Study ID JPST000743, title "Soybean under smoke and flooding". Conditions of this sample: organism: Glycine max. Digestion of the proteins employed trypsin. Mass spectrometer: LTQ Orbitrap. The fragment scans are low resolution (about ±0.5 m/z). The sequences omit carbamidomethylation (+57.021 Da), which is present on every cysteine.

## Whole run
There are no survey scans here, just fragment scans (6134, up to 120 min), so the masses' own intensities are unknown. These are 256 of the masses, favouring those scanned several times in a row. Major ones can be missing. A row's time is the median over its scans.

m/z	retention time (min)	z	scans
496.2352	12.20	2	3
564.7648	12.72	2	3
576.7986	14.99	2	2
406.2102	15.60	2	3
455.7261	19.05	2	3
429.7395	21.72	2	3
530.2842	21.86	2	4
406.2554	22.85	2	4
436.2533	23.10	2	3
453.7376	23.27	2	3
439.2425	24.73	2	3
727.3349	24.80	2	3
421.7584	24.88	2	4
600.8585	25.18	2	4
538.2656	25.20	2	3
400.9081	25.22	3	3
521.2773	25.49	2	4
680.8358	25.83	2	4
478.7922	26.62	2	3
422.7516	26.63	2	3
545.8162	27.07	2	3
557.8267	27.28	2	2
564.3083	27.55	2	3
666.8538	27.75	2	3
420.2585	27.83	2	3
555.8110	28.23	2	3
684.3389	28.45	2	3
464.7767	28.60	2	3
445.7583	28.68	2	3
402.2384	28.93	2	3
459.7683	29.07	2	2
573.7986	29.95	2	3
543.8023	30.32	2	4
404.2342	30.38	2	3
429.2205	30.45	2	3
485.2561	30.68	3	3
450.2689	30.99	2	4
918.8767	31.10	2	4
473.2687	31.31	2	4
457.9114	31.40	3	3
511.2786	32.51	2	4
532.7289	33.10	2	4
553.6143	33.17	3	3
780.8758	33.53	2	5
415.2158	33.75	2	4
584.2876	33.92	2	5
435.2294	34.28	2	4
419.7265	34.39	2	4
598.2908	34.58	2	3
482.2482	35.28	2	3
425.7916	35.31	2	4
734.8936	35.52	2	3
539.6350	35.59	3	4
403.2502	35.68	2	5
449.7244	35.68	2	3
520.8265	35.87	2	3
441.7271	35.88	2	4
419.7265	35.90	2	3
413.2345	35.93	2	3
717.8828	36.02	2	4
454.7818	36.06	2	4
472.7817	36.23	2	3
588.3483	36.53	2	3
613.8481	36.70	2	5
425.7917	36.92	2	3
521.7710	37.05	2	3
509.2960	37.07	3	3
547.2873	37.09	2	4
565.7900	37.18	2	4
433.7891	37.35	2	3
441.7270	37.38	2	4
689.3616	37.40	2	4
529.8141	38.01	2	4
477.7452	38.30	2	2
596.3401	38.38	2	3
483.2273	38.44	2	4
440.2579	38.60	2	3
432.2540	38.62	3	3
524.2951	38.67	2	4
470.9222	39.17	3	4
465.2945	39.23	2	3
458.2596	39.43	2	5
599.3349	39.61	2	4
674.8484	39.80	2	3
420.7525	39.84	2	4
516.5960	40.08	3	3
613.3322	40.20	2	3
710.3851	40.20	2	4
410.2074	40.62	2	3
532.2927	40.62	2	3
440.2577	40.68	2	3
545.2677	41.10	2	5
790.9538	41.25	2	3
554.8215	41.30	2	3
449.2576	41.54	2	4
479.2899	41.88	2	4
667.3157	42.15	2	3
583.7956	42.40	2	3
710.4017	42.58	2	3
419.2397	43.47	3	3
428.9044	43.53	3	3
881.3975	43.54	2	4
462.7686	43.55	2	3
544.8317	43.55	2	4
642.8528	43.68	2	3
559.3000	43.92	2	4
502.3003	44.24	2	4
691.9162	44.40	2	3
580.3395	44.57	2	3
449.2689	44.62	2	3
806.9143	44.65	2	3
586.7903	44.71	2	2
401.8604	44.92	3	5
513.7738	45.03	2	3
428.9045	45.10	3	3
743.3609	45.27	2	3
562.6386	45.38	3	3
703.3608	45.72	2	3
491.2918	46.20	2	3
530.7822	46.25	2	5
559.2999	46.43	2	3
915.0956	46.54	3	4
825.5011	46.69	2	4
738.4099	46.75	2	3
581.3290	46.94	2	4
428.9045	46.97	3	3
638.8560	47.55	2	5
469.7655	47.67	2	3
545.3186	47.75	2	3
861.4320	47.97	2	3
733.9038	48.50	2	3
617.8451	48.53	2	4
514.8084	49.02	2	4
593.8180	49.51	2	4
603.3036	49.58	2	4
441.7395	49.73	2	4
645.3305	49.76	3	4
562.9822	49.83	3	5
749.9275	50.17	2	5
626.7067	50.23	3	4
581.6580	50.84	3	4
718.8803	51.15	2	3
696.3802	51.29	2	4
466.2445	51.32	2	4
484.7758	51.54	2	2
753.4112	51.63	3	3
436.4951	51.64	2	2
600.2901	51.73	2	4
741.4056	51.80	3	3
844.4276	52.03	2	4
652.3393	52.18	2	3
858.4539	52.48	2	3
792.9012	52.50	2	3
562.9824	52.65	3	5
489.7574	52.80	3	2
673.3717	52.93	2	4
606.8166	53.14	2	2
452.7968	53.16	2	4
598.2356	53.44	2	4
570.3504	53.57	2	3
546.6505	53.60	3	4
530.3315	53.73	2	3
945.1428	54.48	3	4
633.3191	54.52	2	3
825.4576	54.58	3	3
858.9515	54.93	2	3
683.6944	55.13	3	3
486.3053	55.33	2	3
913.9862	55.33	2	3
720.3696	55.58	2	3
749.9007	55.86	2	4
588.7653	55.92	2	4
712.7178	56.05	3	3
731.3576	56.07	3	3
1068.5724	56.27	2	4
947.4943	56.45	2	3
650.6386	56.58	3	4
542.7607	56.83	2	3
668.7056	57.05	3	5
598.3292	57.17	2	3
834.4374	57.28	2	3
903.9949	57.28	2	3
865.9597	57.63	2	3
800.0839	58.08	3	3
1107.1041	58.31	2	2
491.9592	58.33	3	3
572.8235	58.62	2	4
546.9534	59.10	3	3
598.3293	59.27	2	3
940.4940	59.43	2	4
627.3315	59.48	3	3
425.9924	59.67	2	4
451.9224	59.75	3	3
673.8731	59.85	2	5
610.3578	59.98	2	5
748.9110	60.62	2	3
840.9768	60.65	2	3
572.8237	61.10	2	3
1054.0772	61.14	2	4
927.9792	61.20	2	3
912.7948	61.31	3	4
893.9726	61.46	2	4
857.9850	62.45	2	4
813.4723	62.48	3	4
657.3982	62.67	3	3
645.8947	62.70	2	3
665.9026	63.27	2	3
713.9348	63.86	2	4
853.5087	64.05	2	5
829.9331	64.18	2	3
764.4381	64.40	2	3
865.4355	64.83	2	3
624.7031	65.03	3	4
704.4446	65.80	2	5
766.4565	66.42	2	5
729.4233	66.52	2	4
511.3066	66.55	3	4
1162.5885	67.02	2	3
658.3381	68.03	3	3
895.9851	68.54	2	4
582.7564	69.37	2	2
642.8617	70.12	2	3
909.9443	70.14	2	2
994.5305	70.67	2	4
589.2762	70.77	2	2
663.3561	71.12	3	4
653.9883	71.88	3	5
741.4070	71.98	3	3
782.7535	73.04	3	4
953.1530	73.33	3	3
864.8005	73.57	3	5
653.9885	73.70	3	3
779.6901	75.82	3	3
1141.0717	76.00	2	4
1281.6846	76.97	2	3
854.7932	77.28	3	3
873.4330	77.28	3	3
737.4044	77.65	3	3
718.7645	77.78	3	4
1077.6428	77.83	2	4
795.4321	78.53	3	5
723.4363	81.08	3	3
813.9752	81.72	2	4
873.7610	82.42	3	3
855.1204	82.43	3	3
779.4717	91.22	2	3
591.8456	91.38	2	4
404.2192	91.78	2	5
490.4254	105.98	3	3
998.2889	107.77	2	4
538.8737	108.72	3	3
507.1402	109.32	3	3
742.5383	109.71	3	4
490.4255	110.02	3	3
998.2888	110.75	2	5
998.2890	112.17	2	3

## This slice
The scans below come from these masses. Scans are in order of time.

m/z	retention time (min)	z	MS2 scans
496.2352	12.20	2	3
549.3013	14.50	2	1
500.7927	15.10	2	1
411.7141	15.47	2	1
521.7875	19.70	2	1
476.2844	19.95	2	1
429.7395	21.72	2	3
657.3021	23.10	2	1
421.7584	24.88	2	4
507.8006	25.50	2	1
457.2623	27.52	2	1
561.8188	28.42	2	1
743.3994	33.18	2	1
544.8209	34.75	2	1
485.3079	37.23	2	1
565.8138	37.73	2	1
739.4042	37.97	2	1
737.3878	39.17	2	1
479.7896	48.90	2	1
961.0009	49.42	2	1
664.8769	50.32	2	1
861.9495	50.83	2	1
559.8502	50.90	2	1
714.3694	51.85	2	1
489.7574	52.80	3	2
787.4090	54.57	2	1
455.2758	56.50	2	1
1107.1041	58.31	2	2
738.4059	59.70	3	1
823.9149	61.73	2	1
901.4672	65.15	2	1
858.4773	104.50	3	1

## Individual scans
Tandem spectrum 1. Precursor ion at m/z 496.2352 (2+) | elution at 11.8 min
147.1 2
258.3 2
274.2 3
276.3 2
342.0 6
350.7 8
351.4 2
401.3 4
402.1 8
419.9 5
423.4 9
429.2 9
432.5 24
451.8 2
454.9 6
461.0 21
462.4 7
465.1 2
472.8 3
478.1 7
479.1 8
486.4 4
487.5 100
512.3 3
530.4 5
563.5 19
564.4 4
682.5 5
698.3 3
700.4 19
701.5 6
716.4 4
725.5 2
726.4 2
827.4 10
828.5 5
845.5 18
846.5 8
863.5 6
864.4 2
Peak assignments: {"147.1": "y1", "258.3": "y2-H2O", "274.2": "b3-H2O", "276.3": "y2", "350.7": "y5++", "401.3": "a4", "423.4": "b7++ or y6-H2O++", "429.2": "b4", "432.5": "y6++", "461.0": "y7++", "462.4": "y3", "487.5": "p-H2O++", "512.3": "b5-H2O", "530.4": "b5", "563.5": "y4", "564.4": "y4 M+1", "682.5": "y5-H2O", "698.3": "b6-H2O", "700.4": "y5", "701.5": "y5 M+1", "716.4": "b6", "827.4": "b7-H2O", "845.5": "b7", "863.5": "y6", "864.4": "y6 M+1"}
Suggested sequence: AGYHTWEK (prob. 99%)

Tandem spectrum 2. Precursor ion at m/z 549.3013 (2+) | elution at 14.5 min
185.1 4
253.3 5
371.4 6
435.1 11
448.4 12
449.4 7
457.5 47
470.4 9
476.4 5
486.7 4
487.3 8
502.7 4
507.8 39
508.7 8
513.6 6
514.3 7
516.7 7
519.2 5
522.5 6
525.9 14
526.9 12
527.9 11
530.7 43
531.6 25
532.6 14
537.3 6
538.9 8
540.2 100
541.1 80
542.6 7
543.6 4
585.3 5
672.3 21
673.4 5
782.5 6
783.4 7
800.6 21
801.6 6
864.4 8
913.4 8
Peak assignments: {"185.1": "b2", "371.4": "y3", "448.4": "y8-H2O++", "457.5": "y8++", "470.4": "y4", "540.2": "p-H2O++", "585.3": "y5", "672.3": "y6", "673.4": "y6 M+1", "782.5": "y7-H2O", "783.4": "y7-NH3", "800.6": "y7", "801.6": "y7 M+1", "864.4": "b8", "913.4": "y8"}
Suggested sequence: ALLQSDVHSK (prob. 99%)

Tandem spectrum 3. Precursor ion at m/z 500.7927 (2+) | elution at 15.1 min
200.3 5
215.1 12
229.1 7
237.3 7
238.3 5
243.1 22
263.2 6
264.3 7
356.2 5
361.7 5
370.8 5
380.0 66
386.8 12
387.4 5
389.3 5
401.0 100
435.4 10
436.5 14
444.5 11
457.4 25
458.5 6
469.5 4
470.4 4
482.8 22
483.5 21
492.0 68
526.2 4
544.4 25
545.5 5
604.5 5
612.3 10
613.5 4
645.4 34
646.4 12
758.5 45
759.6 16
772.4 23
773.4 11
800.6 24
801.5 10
Peak assignments: {"215.1": "a2", "243.1": "b2", "356.2": "b3", "370.8": "y7-H2O++", "380.0": "y7++", "435.4": "y8-H2O++", "444.5": "y8++", "457.4": "y4 or b4", "492.0": "p-H2O++", "544.4": "y5 or b5", "645.4": "y6", "646.4": "y6 M+1", "758.5": "y7", "759.6": "y7 M+1"}
Suggested sequence: IELTSPGKR (prob. 99%)

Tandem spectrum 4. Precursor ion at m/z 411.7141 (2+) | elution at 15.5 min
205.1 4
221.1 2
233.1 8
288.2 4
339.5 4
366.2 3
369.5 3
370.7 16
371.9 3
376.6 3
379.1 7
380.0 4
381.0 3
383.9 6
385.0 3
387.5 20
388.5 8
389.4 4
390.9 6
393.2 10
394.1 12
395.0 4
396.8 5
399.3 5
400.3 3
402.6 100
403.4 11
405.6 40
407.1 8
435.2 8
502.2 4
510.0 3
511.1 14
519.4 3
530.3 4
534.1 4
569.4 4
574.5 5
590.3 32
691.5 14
Peak assignments: {"205.1": "a2", "233.1": "b2", "402.6": "p-H2O++", "435.2": "b4", "519.4": "y5", "590.3": "y6", "691.5": "y7"}
Suggested sequence: MTAMVAAK (prob. 99%)

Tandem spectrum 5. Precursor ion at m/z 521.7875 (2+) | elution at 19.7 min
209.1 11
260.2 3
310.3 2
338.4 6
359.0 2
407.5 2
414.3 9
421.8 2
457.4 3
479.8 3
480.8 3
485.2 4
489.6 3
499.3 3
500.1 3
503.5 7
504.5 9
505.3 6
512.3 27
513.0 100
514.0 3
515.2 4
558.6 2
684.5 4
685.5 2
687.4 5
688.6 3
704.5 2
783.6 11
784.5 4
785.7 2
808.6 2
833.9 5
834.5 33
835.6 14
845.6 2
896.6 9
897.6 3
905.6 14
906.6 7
Peak assignments: {"209.1": "b2", "260.2": "y2", "338.4": "b3-H2O", "485.2": "b4", "513.0": "p-H2O++", "558.6": "y5", "684.5": "b6", "687.4": "y6", "688.6": "y6 M+1", "783.6": "b7", "784.5": "b7 M+1", "834.5": "y7", "835.6": "y7 M+1", "896.6": "b8", "897.6": "b8 M+1", "905.6": "y8", "906.6": "y8 M+1"}
Suggested sequence: HAFEQAVIK (prob. 99%)

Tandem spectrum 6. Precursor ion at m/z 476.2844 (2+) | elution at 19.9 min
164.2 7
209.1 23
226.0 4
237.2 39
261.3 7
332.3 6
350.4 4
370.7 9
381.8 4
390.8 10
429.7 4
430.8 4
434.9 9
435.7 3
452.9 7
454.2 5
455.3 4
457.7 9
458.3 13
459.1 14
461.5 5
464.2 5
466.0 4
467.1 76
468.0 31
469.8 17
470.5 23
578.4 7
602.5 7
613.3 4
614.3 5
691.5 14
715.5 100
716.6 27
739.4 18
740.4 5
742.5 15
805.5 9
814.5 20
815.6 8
Peak assignments: {"209.1": "a2", "237.2": "b2", "261.3": "y2", "332.3": "b3-H2O", "350.4": "b3", "461.5": "b4-H2O", "467.1": "p-H2O++", "578.4": "b5", "602.5": "y5", "691.5": "b6", "715.5": "y6", "716.6": "y6 M+1", "805.5": "b7", "814.5": "y7", "815.6": "y7 M+1"}
Suggested sequence: HVIEVLNK (prob. 99%)

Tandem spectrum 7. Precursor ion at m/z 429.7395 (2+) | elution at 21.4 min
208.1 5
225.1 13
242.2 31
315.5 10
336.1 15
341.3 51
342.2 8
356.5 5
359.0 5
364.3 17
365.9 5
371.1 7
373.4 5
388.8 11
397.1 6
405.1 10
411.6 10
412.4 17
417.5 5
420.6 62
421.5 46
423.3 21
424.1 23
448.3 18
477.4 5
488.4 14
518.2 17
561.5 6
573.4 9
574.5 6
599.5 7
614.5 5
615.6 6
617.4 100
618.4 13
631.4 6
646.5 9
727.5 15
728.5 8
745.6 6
Peak assignments: {"225.1": "b2-NH3", "242.2": "b2", "341.3": "y3", "371.1": "b3", "373.4": "y6++", "420.6": "p-H2O++", "488.4": "y4", "518.2": "b4", "599.5": "y5-H2O", "617.4": "y5", "618.4": "y5 M+1"}
Suggested sequence: LQEFPPK (prob. 99%)

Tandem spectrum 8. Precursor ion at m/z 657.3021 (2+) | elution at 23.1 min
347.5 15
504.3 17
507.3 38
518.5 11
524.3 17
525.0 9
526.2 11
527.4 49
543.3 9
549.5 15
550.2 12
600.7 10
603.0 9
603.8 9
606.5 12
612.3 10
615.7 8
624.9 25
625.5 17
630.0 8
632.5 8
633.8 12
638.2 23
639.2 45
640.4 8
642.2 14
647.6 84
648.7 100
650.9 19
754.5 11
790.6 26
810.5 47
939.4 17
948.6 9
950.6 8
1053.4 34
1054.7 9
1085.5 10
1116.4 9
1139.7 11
Peak assignments: {"347.5": "y3 or a3", "504.3": "b4", "507.3": "y4", "527.4": "y9++", "543.3": "b5-H2O", "606.5": "y5", "648.7": "p-H2O++", "790.6": "b7-NH3", "810.5": "y7", "939.4": "y8", "950.6": "b8-NH3", "1053.4": "y9", "1139.7": "b10"}
Suggested sequence: LFNEGM[+15.9949]VCTAR (prob. 99%)

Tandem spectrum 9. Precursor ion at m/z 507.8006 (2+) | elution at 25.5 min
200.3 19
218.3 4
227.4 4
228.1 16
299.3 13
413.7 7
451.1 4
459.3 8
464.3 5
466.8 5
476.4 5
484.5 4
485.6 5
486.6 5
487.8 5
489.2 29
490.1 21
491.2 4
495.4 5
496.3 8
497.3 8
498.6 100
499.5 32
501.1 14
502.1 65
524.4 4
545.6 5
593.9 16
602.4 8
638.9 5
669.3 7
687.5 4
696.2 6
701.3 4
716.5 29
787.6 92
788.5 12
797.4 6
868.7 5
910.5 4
Peak assignments: {"200.3": "a2 or y2-H2O", "218.3": "y2", "228.1": "b2", "299.3": "b3", "451.1": "y9++", "498.6": "p-H2O++", "602.4": "y6", "716.5": "y7", "787.6": "y8", "788.5": "y8 M+1", "797.4": "b8", "868.7": "b9"}
Suggested sequence: NLANSALIAK (prob. 99%)

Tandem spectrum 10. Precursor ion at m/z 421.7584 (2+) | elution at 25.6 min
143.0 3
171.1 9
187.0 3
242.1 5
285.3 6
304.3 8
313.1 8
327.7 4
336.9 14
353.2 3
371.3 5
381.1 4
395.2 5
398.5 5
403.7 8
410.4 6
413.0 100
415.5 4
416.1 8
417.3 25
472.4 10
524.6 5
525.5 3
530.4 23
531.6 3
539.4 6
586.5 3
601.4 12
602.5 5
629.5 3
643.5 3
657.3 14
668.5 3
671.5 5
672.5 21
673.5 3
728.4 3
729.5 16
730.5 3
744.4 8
Peak assignments: {"171.1": "b2", "242.1": "b3", "304.3": "y2", "313.1": "b4", "336.9": "y6++", "413.0": "p-H2O++", "417.3": "y3", "530.4": "y4", "531.6": "y4 M+1", "539.4": "b6", "601.4": "y5", "602.5": "y5 M+1", "668.5": "b7", "672.5": "y6", "673.5": "y6 M+1", "729.5": "y7", "730.5": "y7 M+1"}
Suggested sequence: LGAALIER (prob. 99%)

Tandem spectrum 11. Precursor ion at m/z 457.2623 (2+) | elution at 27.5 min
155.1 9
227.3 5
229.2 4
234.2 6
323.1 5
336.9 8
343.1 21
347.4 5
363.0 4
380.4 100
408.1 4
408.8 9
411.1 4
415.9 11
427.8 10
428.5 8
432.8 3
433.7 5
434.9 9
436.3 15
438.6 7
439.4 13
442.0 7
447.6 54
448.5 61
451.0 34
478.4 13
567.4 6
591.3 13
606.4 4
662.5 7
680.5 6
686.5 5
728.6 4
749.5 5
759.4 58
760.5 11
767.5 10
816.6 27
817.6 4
Peak assignments: {"155.1": "b2", "323.1": "b4", "347.4": "y3", "380.4": "y7++", "408.8": "y8++", "436.3": "b5", "448.5": "p-H2O++", "478.4": "y4", "567.4": "b6", "591.3": "y5", "680.5": "b7", "749.5": "b8-H2O", "759.4": "y7", "760.5": "y7 M+1", "767.5": "b8", "816.6": "y8", "817.6": "y8 M+1"}
Suggested sequence: PGPAIMLSK (prob. 99%)

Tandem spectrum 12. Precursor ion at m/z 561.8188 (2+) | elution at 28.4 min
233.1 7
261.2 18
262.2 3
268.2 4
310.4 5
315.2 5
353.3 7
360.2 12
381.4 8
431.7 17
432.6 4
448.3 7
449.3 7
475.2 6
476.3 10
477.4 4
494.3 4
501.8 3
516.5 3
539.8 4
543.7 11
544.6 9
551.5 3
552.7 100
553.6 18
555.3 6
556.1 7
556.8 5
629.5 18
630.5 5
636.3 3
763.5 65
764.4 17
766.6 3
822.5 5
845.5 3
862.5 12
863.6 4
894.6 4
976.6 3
Peak assignments: {"233.1": "a2", "261.2": "b2", "360.2": "b3", "431.7": "y8++", "476.3": "y4-H2O", "494.3": "y4", "551.5": "y5", "552.7": "p-H2O++", "629.5": "b6", "630.5": "b6 M+1", "763.5": "y7", "764.4": "y7 M+1", "766.6": "b7", "862.5": "y8", "976.6": "b9"}
Suggested sequence: IFVPDGHPLK (prob. 99%)

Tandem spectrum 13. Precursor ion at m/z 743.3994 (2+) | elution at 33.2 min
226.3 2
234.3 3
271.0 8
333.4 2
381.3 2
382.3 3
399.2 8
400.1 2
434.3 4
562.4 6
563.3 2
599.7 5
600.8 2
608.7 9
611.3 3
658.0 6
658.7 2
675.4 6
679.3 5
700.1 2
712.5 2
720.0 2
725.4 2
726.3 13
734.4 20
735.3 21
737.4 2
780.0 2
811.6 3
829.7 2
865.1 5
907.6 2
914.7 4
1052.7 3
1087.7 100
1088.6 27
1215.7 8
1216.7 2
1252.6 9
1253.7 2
Peak assignments: {"234.3": "y2", "333.4": "y3", "381.3": "b4-H2O", "382.3": "b4-NH3", "399.2": "b4", "400.1": "b4 M+1", "434.3": "y4", "562.4": "y5", "563.3": "y5 M+1", "608.7": "y11++", "611.3": "b6", "658.0": "y12++", "675.4": "y6", "712.5": "b7", "734.4": "p-H2O++", "735.3": "p-NH3++", "811.6": "b8", "907.6": "b9-NH3", "1052.7": "b10", "1087.7": "y10", "1088.6": "y10 M+1", "1215.7": "y11", "1216.7": "y11 M+1", "1252.6": "b12", "1253.7": "b12 M+1"}
Suggested sequence: GNVQPDTVLQTVSK (prob. 99%)

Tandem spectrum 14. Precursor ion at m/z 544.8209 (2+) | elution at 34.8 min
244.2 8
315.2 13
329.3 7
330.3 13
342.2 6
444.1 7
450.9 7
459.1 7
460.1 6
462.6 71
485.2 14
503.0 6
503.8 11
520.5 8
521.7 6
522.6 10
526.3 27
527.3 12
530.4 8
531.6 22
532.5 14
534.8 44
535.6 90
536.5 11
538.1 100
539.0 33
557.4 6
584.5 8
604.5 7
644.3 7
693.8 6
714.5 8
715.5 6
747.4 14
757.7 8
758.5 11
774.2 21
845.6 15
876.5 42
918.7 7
Peak assignments: {"244.2": "y2", "315.2": "y3", "342.2": "b3", "485.2": "y5", "535.6": "p-H2O++", "584.5": "y6", "604.5": "b5", "747.4": "y7", "774.2": "b7", "845.6": "b8", "876.5": "y8"}
Suggested sequence: VLEYVGLAPK (prob. 99%)

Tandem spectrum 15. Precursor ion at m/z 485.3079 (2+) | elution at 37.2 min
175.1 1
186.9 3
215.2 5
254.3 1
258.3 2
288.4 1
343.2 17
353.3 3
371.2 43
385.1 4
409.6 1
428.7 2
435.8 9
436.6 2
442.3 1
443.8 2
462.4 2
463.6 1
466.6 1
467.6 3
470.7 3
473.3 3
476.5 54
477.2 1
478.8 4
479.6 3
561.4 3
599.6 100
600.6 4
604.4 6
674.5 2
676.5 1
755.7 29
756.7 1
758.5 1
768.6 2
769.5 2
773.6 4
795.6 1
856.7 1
Peak assignments: {"215.2": "b2", "343.2": "a4", "353.3": "b4-H2O", "371.2": "b4", "476.5": "p-H2O++", "599.6": "y5", "600.6": "y5 M+1", "755.7": "y7", "756.7": "y7 M+1"}
Suggested sequence: LTGVPTLIR (prob. 40%); or ISSLVVVPR (prob. 25%); or something else (prob. 35%)
Different peptides fit this precursor.

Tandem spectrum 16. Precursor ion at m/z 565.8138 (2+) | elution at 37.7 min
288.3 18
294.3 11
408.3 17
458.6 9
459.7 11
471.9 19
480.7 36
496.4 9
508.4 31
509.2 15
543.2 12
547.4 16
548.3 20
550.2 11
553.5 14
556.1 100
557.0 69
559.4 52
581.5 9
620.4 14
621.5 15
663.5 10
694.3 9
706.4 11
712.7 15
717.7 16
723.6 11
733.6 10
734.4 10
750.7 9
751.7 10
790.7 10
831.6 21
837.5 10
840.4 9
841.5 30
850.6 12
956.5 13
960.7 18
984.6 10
Peak assignments: {"294.3": "y2", "408.3": "y3", "480.7": "y8++", "620.4": "y5", "717.7": "y6", "723.6": "b7", "831.6": "y7", "837.5": "b8", "960.7": "y8", "984.6": "b9"}
Suggested sequence: GIENPVINFK (prob. 99%)

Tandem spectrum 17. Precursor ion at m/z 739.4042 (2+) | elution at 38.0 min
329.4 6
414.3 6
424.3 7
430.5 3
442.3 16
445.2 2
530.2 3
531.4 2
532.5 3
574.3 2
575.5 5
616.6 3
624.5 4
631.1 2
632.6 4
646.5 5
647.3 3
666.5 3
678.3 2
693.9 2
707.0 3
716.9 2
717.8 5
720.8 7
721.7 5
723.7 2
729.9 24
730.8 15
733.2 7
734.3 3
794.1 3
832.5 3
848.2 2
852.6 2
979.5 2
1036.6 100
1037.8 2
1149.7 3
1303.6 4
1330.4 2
Peak assignments: {"329.4": "b4", "414.3": "a5", "424.3": "b5-H2O", "442.3": "b5", "575.5": "y10++", "666.5": "y5", "729.9": "p-H2O++", "852.6": "y7", "1036.6": "y9", "1037.8": "y9 M+1", "1149.7": "y10", "1303.6": "b13"}
Suggested sequence: LSGAIPSSVSQIYR (prob. 90%)

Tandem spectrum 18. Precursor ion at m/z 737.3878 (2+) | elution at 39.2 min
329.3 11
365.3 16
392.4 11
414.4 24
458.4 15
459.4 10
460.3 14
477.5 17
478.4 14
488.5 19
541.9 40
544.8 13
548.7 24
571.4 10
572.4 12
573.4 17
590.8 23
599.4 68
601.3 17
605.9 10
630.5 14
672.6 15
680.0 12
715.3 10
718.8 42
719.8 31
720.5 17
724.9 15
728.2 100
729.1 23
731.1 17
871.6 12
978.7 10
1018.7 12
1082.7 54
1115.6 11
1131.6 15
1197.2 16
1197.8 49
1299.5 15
Peak assignments: {"392.4": "b3", "488.5": "y4", "541.9": "y10++", "599.4": "y11++", "601.3": "y5", "672.6": "y6", "728.2": "p-H2O++", "871.6": "y8", "1082.7": "y10", "1115.6": "b10", "1197.8": "y11", "1299.5": "b12"}
Suggested sequence: LYDPNQAALEALR (prob. 98%)

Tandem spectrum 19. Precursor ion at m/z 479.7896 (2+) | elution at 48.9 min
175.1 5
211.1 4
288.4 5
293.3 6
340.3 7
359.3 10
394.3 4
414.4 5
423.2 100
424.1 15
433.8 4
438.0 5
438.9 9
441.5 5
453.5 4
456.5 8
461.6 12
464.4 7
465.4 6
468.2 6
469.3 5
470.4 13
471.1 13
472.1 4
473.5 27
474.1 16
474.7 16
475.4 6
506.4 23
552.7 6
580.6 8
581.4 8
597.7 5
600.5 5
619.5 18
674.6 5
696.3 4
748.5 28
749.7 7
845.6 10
Peak assignments: {"175.1": "y1", "211.1": "b2", "288.4": "y2", "340.3": "b3", "359.3": "y3", "423.2": "y7++", "471.1": "p-H2O++", "506.4": "y4", "600.5": "b5", "619.5": "y5", "748.5": "y6", "845.6": "y7"}
Suggested sequence: LPELFALR (prob. 99%)

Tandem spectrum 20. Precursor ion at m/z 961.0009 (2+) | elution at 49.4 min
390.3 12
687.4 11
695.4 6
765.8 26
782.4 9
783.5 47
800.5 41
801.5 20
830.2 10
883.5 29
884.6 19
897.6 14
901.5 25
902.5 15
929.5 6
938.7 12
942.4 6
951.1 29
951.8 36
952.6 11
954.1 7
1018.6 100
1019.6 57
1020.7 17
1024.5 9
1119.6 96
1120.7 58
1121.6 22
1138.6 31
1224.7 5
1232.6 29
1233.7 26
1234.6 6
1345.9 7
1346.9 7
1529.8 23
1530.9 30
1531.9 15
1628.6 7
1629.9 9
Peak assignments: {"390.3": "b3 or y4", "695.4": "y7", "951.8": "p-H2O++", "1018.6": "y10", "1019.6": "y10 M+1", "1119.6": "y11", "1120.7": "y11 M+1"}
Suggested sequence: YPELSLVTPPEFASVGSK (prob. 90%)

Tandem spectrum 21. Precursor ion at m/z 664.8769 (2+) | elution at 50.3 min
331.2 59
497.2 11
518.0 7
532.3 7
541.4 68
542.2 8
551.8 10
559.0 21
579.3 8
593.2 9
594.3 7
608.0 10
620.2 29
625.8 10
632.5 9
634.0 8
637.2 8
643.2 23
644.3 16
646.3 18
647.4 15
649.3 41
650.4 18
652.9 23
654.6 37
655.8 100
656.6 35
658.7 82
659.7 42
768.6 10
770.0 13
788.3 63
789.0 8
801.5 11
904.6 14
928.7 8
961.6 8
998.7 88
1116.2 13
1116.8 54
Peak assignments: {"331.2": "y3", "541.4": "y5", "559.0": "y10++", "654.6": "y6", "655.8": "p-H2O++", "788.3": "b7", "801.5": "y7", "998.7": "b9", "1116.8": "y10"}
Suggested sequence: LVAEDFLPLPSK (prob. 90%); or LIADDFLPLPSK (prob. 5%)
Different peptides fit this precursor.

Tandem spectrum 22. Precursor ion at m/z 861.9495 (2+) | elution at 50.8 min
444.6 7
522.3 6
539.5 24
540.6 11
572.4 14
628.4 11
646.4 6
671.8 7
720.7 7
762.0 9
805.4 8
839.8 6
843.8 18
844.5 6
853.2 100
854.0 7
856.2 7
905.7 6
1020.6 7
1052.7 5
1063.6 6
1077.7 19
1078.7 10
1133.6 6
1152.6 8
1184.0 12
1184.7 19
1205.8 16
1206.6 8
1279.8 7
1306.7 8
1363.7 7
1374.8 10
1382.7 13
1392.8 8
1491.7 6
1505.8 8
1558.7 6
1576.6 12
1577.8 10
Peak assignments: {"539.5": "y11++", "572.4": "y6", "628.4": "b7-H2O", "646.4": "b7", "762.0": "y16++", "853.2": "p-H2O++", "905.7": "y9", "1020.6": "y10", "1052.7": "b11", "1077.7": "y11", "1078.7": "y11 M+1", "1133.6": "b12-H2O", "1205.8": "y13", "1279.8": "b14", "1306.7": "y14", "1374.8": "b15-H2O", "1392.8": "b15", "1505.8": "b16", "1558.7": "b17-H2O"}
Suggested sequence: TVDTTGAGDSFVGALLAK (prob. 99%)

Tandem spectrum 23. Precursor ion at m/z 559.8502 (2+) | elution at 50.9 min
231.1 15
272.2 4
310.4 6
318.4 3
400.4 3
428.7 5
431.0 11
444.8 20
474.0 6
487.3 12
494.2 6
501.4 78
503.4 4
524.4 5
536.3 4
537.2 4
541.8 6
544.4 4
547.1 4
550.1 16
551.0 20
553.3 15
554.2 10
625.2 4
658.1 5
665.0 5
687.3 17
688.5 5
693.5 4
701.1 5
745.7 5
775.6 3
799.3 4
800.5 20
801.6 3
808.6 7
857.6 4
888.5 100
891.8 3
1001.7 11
Peak assignments: {"231.1": "y2", "444.8": "b9++", "494.2": "b5", "501.4": "b10++", "503.4": "y10++", "551.0": "p-H2O++", "553.3": "a6", "625.2": "y6", "775.6": "b8", "888.5": "b9", "1001.7": "b10"}
Suggested sequence: LPAVLSHGIIV (prob. 99%)

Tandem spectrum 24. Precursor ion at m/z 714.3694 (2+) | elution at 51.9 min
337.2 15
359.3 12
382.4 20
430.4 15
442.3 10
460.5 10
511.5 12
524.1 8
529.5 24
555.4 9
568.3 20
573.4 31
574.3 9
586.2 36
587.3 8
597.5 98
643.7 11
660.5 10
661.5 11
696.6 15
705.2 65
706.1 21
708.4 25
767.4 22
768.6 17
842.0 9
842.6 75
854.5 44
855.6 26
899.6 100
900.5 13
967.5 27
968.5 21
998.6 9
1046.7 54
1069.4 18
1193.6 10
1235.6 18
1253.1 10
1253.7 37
Peak assignments: {"359.3": "y3", "382.4": "b3", "430.4": "y4", "511.5": "y5-H2O or b4-H2O", "524.1": "y10++", "529.5": "y5", "568.3": "b5-H2O", "586.2": "b5", "587.3": "b5 M+1", "597.5": "y11++", "705.2": "p-H2O++", "842.6": "y8", "899.6": "y9", "900.5": "y9 M+1", "998.6": "b9", "1046.7": "y10", "1069.4": "b10", "1193.6": "y11", "1235.6": "b12-H2O", "1253.7": "b12"}
Suggested sequence: SFFFGPSEVAAIR (prob. 99%)

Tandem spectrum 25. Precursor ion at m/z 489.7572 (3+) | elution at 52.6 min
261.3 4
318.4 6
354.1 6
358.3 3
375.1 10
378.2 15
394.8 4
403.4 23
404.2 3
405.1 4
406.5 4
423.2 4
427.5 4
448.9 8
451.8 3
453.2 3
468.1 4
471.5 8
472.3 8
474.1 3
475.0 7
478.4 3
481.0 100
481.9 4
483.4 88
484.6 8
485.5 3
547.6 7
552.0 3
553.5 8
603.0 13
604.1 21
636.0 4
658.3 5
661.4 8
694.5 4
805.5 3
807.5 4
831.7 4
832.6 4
Peak assignments: none made
Suggested sequence: no reliable match

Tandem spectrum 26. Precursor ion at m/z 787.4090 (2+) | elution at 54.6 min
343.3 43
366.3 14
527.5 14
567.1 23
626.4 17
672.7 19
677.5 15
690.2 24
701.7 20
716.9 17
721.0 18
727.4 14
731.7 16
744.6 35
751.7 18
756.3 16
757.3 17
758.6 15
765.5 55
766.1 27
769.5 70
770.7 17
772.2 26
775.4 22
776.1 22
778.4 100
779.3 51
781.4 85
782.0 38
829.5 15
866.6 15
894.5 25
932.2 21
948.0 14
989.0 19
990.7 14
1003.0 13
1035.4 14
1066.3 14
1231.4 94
Peak assignments: {"343.3": "y3", "527.5": "b5", "626.4": "b6", "672.7": "y6", "727.4": "a7", "778.4": "p-H2O++"}
Suggested sequence: [+42.0106]-AAENVVEFTDLPVK (prob. 90%)

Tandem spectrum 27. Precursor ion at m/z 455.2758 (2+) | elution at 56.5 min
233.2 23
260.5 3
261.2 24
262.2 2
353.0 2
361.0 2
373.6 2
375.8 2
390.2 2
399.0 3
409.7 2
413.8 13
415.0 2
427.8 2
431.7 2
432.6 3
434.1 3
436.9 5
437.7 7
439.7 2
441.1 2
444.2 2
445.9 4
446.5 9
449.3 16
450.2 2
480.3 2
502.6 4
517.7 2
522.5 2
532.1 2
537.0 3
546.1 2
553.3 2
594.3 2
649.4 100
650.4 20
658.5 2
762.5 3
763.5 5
Peak assignments: {"233.2": "a2", "261.2": "b2", "446.5": "p-H2O++", "649.4": "y5", "650.4": "b5", "762.5": "y6", "763.5": "b6"}
Suggested sequence: FLFELLK (prob. 95%)

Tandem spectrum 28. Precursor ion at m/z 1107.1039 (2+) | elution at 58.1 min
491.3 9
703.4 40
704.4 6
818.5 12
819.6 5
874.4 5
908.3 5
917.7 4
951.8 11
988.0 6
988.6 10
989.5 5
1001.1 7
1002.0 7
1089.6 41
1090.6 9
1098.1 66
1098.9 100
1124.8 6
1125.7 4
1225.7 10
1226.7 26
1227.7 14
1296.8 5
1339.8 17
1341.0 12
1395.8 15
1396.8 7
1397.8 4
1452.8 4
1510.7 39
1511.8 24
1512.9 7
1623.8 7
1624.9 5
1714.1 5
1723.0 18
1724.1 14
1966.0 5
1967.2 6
Peak assignments: {"491.3": "y4", "703.4": "y6", "704.4": "y6 M+1", "818.5": "y7", "819.6": "y7 M+1", "874.4": "b9", "908.3": "y17++", "917.7": "y8", "951.8": "y18++", "988.6": "y9", "989.5": "y9 M+1", "1001.1": "y19++", "1089.6": "y10", "1090.6": "y10 M+1", "1098.1": "p-H2O++", "1124.8": "b11", "1125.7": "b11 M+1", "1225.7": "b12", "1226.7": "y11", "1227.7": "y11 M+1", "1296.8": "b13", "1339.8": "y12", "1341.0": "y12 M+1", "1395.8": "b14", "1396.8": "b14 M+1", "1452.8": "y13", "1510.7": "b15", "1511.8": "b15 M+1", "1623.8": "b16", "1624.9": "b16 M+1", "1714.1": "y16", "1723.0": "b17", "1724.1": "b17 M+1", "1966.0": "b19", "1967.2": "b19 M+1"}
Suggested sequence: LVVSTSSSLLHTAVDLVNETK (prob. 99%)

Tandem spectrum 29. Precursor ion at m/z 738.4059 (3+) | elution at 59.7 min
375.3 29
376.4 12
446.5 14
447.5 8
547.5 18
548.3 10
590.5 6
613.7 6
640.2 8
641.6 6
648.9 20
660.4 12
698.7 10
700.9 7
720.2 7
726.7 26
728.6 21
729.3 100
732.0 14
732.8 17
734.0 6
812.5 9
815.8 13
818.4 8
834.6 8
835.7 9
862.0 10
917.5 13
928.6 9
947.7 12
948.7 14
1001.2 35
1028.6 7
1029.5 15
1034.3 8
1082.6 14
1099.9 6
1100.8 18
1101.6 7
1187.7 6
Same neutral mass as scan 28, at another charge, but 2 min later. Shared peaks include that scan's y7, y8 and y19++.
Peak assignments: {"590.5": "y5", "648.9": "b13++", "698.7": "b14++", "700.9": "y20+++", "732.8": "p-H2O+++", "812.5": "b16++", "818.4": "y7", "862.0": "b17++", "917.5": "y8", "1001.2": "y19++", "1034.3": "b20++"}
Suggested sequence: LVVSTSSSLLHTAVDLVNETK (prob. 90%)

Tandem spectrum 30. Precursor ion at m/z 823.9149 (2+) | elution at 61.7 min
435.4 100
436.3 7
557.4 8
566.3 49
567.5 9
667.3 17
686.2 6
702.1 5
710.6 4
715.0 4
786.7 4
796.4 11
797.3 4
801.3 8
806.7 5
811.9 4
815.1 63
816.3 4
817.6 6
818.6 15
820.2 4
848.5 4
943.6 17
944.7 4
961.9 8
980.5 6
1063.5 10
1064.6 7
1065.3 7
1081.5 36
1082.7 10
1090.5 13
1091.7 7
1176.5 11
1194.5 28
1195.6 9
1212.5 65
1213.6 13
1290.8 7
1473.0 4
Peak assignments: {"435.4": "y3", "436.3": "y3 M+1", "557.4": "b6", "566.3": "y4", "567.5": "y4 M+1", "667.3": "y5", "796.4": "y6", "797.3": "y6 M+1", "815.1": "p-H2O++", "943.6": "y7", "944.7": "y7 M+1", "980.5": "b9", "1063.5": "b10-H2O", "1064.6": "b10-H2O M+1", "1081.5": "b10", "1082.7": "b10 M+1", "1090.5": "y8", "1091.7": "y8 M+1", "1194.5": "b11-H2O", "1195.6": "b11-H2O M+1", "1212.5": "b11", "1213.6": "b11 M+1", "1290.8": "y10"}
Suggested sequence: VSAVSLFFETMPYR (prob. 99%)

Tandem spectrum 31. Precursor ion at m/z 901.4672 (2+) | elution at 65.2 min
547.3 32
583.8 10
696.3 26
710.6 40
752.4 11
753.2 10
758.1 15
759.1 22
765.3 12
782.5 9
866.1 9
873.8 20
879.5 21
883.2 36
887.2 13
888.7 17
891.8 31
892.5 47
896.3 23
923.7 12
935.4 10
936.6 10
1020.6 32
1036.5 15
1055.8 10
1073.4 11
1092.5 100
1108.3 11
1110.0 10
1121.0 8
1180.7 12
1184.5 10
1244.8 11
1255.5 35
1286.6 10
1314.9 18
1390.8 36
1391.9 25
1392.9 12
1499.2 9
Peak assignments: {"547.3": "y5", "710.6": "y6", "752.4": "y13++", "765.3": "b8-NH3", "782.5": "b8", "892.5": "p-H2O++", "1020.6": "y8", "1092.5": "b10", "1255.5": "b11"}
Suggested sequence: NALAEALVFYYPFAGR (prob. 90%)

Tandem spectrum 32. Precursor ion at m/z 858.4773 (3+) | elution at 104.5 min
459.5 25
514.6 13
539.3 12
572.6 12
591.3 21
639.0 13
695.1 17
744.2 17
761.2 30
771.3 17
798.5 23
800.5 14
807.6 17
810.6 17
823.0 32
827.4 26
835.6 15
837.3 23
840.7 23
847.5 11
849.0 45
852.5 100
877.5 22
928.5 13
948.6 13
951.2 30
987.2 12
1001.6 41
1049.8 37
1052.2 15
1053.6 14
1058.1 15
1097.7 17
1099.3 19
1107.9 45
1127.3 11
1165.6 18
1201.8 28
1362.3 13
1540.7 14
Peak assignments: {"572.6": "y5", "695.1": "b13++", "744.2": "y7", "810.6": "y22+++", "852.5": "p-H2O+++", "928.5": "y9 or y17++", "951.2": "b18++", "1001.6": "b19++", "1058.1": "b20++", "1107.9": "b21++"}
Suggested sequence: SGHPILIIAEDIEQEALATLVVNK (prob. 90%)

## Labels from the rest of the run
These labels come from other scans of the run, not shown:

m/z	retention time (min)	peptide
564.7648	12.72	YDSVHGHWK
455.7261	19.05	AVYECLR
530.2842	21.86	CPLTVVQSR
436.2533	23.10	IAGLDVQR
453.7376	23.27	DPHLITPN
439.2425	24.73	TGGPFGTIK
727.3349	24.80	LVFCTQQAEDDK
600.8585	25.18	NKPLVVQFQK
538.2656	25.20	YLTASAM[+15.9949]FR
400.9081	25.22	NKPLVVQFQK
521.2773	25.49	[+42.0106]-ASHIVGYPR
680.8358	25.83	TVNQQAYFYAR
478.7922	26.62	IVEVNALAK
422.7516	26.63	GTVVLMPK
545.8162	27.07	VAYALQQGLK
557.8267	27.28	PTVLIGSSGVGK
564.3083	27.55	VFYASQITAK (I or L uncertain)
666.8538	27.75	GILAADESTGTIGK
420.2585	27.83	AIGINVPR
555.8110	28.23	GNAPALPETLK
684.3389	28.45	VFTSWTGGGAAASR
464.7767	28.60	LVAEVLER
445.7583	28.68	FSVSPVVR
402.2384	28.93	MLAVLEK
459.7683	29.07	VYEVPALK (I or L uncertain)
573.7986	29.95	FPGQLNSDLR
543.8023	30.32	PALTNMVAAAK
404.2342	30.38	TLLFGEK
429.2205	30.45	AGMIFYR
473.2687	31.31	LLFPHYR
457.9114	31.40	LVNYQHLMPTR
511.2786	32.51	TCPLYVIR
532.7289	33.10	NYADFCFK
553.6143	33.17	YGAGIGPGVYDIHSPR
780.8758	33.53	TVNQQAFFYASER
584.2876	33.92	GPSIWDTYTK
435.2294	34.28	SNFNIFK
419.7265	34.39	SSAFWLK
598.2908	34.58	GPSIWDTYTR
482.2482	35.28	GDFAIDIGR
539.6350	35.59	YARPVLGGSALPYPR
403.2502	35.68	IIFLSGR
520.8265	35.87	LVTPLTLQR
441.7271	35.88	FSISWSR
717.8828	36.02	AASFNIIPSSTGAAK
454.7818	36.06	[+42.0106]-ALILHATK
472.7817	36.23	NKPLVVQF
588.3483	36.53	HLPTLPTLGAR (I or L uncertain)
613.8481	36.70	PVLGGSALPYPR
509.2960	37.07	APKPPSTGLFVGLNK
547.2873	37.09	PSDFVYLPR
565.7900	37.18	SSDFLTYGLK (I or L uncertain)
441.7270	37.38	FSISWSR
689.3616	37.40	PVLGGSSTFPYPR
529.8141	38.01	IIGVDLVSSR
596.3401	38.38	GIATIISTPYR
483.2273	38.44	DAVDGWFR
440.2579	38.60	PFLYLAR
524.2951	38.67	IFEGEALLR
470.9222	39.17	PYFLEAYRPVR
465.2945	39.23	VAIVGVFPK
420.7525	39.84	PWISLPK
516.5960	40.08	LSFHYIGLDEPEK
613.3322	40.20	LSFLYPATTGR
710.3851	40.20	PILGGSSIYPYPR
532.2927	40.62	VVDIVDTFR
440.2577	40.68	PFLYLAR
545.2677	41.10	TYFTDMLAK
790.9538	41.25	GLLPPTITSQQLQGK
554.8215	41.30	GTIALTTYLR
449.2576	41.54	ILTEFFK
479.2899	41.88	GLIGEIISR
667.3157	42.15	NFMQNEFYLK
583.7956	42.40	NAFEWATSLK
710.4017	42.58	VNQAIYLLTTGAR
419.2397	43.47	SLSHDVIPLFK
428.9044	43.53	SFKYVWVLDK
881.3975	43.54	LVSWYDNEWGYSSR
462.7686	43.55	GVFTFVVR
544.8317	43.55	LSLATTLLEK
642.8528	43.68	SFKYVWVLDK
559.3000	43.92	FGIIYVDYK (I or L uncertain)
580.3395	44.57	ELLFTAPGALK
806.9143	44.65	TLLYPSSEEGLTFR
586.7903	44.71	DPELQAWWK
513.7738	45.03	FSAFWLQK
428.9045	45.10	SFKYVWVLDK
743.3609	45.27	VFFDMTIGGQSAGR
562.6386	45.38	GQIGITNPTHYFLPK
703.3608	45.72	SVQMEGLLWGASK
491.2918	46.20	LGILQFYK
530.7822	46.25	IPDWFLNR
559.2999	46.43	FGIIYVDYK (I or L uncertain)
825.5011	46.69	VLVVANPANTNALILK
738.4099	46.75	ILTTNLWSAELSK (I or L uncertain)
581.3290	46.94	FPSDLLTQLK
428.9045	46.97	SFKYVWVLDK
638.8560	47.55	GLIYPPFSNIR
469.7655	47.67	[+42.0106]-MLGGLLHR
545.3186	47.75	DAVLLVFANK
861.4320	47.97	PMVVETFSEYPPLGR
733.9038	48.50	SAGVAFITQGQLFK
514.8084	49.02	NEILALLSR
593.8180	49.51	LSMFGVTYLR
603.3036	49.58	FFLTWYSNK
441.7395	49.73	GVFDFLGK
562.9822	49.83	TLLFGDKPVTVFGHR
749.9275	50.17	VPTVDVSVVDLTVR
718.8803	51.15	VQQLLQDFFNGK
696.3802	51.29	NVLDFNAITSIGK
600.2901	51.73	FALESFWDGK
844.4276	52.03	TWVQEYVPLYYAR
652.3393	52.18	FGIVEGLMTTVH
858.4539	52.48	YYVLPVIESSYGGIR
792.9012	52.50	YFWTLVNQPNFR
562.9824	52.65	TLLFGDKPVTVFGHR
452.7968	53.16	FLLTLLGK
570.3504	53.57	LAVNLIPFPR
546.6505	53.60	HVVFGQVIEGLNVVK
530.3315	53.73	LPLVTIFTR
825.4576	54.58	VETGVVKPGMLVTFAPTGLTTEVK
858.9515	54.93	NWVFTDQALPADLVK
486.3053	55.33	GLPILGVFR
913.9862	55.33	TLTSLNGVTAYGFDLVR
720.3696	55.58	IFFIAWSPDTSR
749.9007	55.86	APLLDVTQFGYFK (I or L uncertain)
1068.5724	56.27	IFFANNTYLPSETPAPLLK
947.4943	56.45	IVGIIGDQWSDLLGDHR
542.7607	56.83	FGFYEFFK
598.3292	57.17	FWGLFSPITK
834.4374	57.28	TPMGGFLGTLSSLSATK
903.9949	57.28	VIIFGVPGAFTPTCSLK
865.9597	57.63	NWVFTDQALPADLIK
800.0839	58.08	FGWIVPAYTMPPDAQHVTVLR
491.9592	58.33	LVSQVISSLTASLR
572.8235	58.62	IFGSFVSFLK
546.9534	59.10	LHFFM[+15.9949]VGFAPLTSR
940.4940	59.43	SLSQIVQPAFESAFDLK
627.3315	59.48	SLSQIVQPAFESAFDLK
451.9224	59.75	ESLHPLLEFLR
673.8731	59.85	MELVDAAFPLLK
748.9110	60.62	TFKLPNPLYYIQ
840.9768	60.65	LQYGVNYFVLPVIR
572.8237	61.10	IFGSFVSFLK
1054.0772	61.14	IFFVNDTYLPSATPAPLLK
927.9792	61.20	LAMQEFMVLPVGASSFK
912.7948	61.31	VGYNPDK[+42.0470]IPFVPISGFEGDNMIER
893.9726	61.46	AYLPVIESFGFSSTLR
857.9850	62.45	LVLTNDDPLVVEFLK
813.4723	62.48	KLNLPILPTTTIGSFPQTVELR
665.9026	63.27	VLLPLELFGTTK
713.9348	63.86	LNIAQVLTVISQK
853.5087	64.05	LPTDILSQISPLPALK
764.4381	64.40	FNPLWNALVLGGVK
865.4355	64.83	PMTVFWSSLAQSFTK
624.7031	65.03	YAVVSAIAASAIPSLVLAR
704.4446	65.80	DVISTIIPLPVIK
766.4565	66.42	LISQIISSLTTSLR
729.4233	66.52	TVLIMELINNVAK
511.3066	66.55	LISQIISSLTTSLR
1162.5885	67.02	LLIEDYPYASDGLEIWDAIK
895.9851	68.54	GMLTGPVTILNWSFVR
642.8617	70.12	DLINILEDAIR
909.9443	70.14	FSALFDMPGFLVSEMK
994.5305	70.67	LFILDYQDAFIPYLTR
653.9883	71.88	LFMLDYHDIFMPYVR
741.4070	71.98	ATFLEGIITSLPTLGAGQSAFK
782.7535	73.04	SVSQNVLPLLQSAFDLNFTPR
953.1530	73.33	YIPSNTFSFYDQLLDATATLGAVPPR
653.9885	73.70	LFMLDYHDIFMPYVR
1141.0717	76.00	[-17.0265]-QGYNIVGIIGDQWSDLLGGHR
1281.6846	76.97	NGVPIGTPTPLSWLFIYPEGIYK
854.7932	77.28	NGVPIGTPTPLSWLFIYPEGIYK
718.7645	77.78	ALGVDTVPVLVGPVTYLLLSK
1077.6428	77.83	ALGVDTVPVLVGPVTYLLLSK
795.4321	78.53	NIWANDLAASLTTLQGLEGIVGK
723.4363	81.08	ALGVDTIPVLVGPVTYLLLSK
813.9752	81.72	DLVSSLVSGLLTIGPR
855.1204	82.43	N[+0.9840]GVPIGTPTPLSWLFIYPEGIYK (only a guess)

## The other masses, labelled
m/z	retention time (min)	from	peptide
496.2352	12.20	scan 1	AGYHTWEK
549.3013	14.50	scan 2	ALLQSDVHSK
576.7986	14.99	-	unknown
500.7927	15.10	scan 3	IELTSPGKR
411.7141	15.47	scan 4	MTAMVAAK
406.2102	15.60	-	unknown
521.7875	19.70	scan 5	HAFEQAVIK
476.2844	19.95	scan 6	HVIEVLNK
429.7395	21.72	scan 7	LQEFPPK
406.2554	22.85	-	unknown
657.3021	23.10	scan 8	LFNEGM[+15.9949]VCTAR
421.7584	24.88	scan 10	LGAALIER
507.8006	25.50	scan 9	NLANSALIAK
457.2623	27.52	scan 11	PGPAIMLSK
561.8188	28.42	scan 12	IFVPDGHPLK
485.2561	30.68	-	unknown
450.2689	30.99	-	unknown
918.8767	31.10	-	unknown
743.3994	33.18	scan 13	GNVQPDTVLQTVSK
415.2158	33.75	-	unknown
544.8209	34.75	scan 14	VLEYVGLAPK
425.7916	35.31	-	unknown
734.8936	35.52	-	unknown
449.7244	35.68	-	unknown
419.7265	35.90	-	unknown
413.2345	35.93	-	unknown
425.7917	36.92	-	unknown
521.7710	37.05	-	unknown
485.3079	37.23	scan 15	LTGVPTLIR (only a guess)
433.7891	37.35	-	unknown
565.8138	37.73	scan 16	GIENPVINFK
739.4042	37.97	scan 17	LSGAIPSSVSQIYR
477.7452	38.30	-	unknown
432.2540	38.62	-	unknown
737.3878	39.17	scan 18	LYDPNQAALEALR
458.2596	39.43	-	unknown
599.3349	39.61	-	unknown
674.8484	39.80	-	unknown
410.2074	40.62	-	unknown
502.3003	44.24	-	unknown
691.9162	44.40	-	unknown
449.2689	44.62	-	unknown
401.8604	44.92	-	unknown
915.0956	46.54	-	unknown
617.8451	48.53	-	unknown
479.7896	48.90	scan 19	LPELFALR
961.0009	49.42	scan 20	YPELSLVTPPEFASVGSK
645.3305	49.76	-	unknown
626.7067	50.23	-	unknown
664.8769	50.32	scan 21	LVAEDFLPLPSK
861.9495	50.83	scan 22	TVDTTGAGDSFVGALLAK
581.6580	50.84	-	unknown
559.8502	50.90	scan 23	LPAVLSHGIIV
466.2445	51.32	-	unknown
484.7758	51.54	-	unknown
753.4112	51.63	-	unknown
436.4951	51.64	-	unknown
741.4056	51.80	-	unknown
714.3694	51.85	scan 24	SFFFGPSEVAAIR
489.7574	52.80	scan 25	unknown
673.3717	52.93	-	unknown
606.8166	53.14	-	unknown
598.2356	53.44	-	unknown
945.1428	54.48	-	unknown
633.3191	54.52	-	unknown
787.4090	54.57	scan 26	[+42.0106]-AAENVVEFTDLPVK
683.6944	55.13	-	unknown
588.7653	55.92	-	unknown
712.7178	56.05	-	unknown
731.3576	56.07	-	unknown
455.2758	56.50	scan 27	FLFELLK
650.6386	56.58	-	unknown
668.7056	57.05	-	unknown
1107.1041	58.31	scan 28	LVVSTSSSLLHTAVDLVNETK
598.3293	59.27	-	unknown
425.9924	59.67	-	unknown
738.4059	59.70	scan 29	LVVSTSSSLLHTAVDLVNETK
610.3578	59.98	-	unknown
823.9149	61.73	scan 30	VSAVSLFFETMPYR
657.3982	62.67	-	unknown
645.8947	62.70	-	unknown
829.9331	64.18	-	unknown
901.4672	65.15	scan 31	NALAEALVFYYPFAGR
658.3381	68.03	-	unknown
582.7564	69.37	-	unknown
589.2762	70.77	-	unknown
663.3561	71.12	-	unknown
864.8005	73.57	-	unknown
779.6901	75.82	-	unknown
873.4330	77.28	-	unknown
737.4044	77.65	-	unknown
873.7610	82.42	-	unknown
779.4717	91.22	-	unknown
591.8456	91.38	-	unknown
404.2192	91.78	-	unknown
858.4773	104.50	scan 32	SGHPILIIAEDIEQEALATLVVNK
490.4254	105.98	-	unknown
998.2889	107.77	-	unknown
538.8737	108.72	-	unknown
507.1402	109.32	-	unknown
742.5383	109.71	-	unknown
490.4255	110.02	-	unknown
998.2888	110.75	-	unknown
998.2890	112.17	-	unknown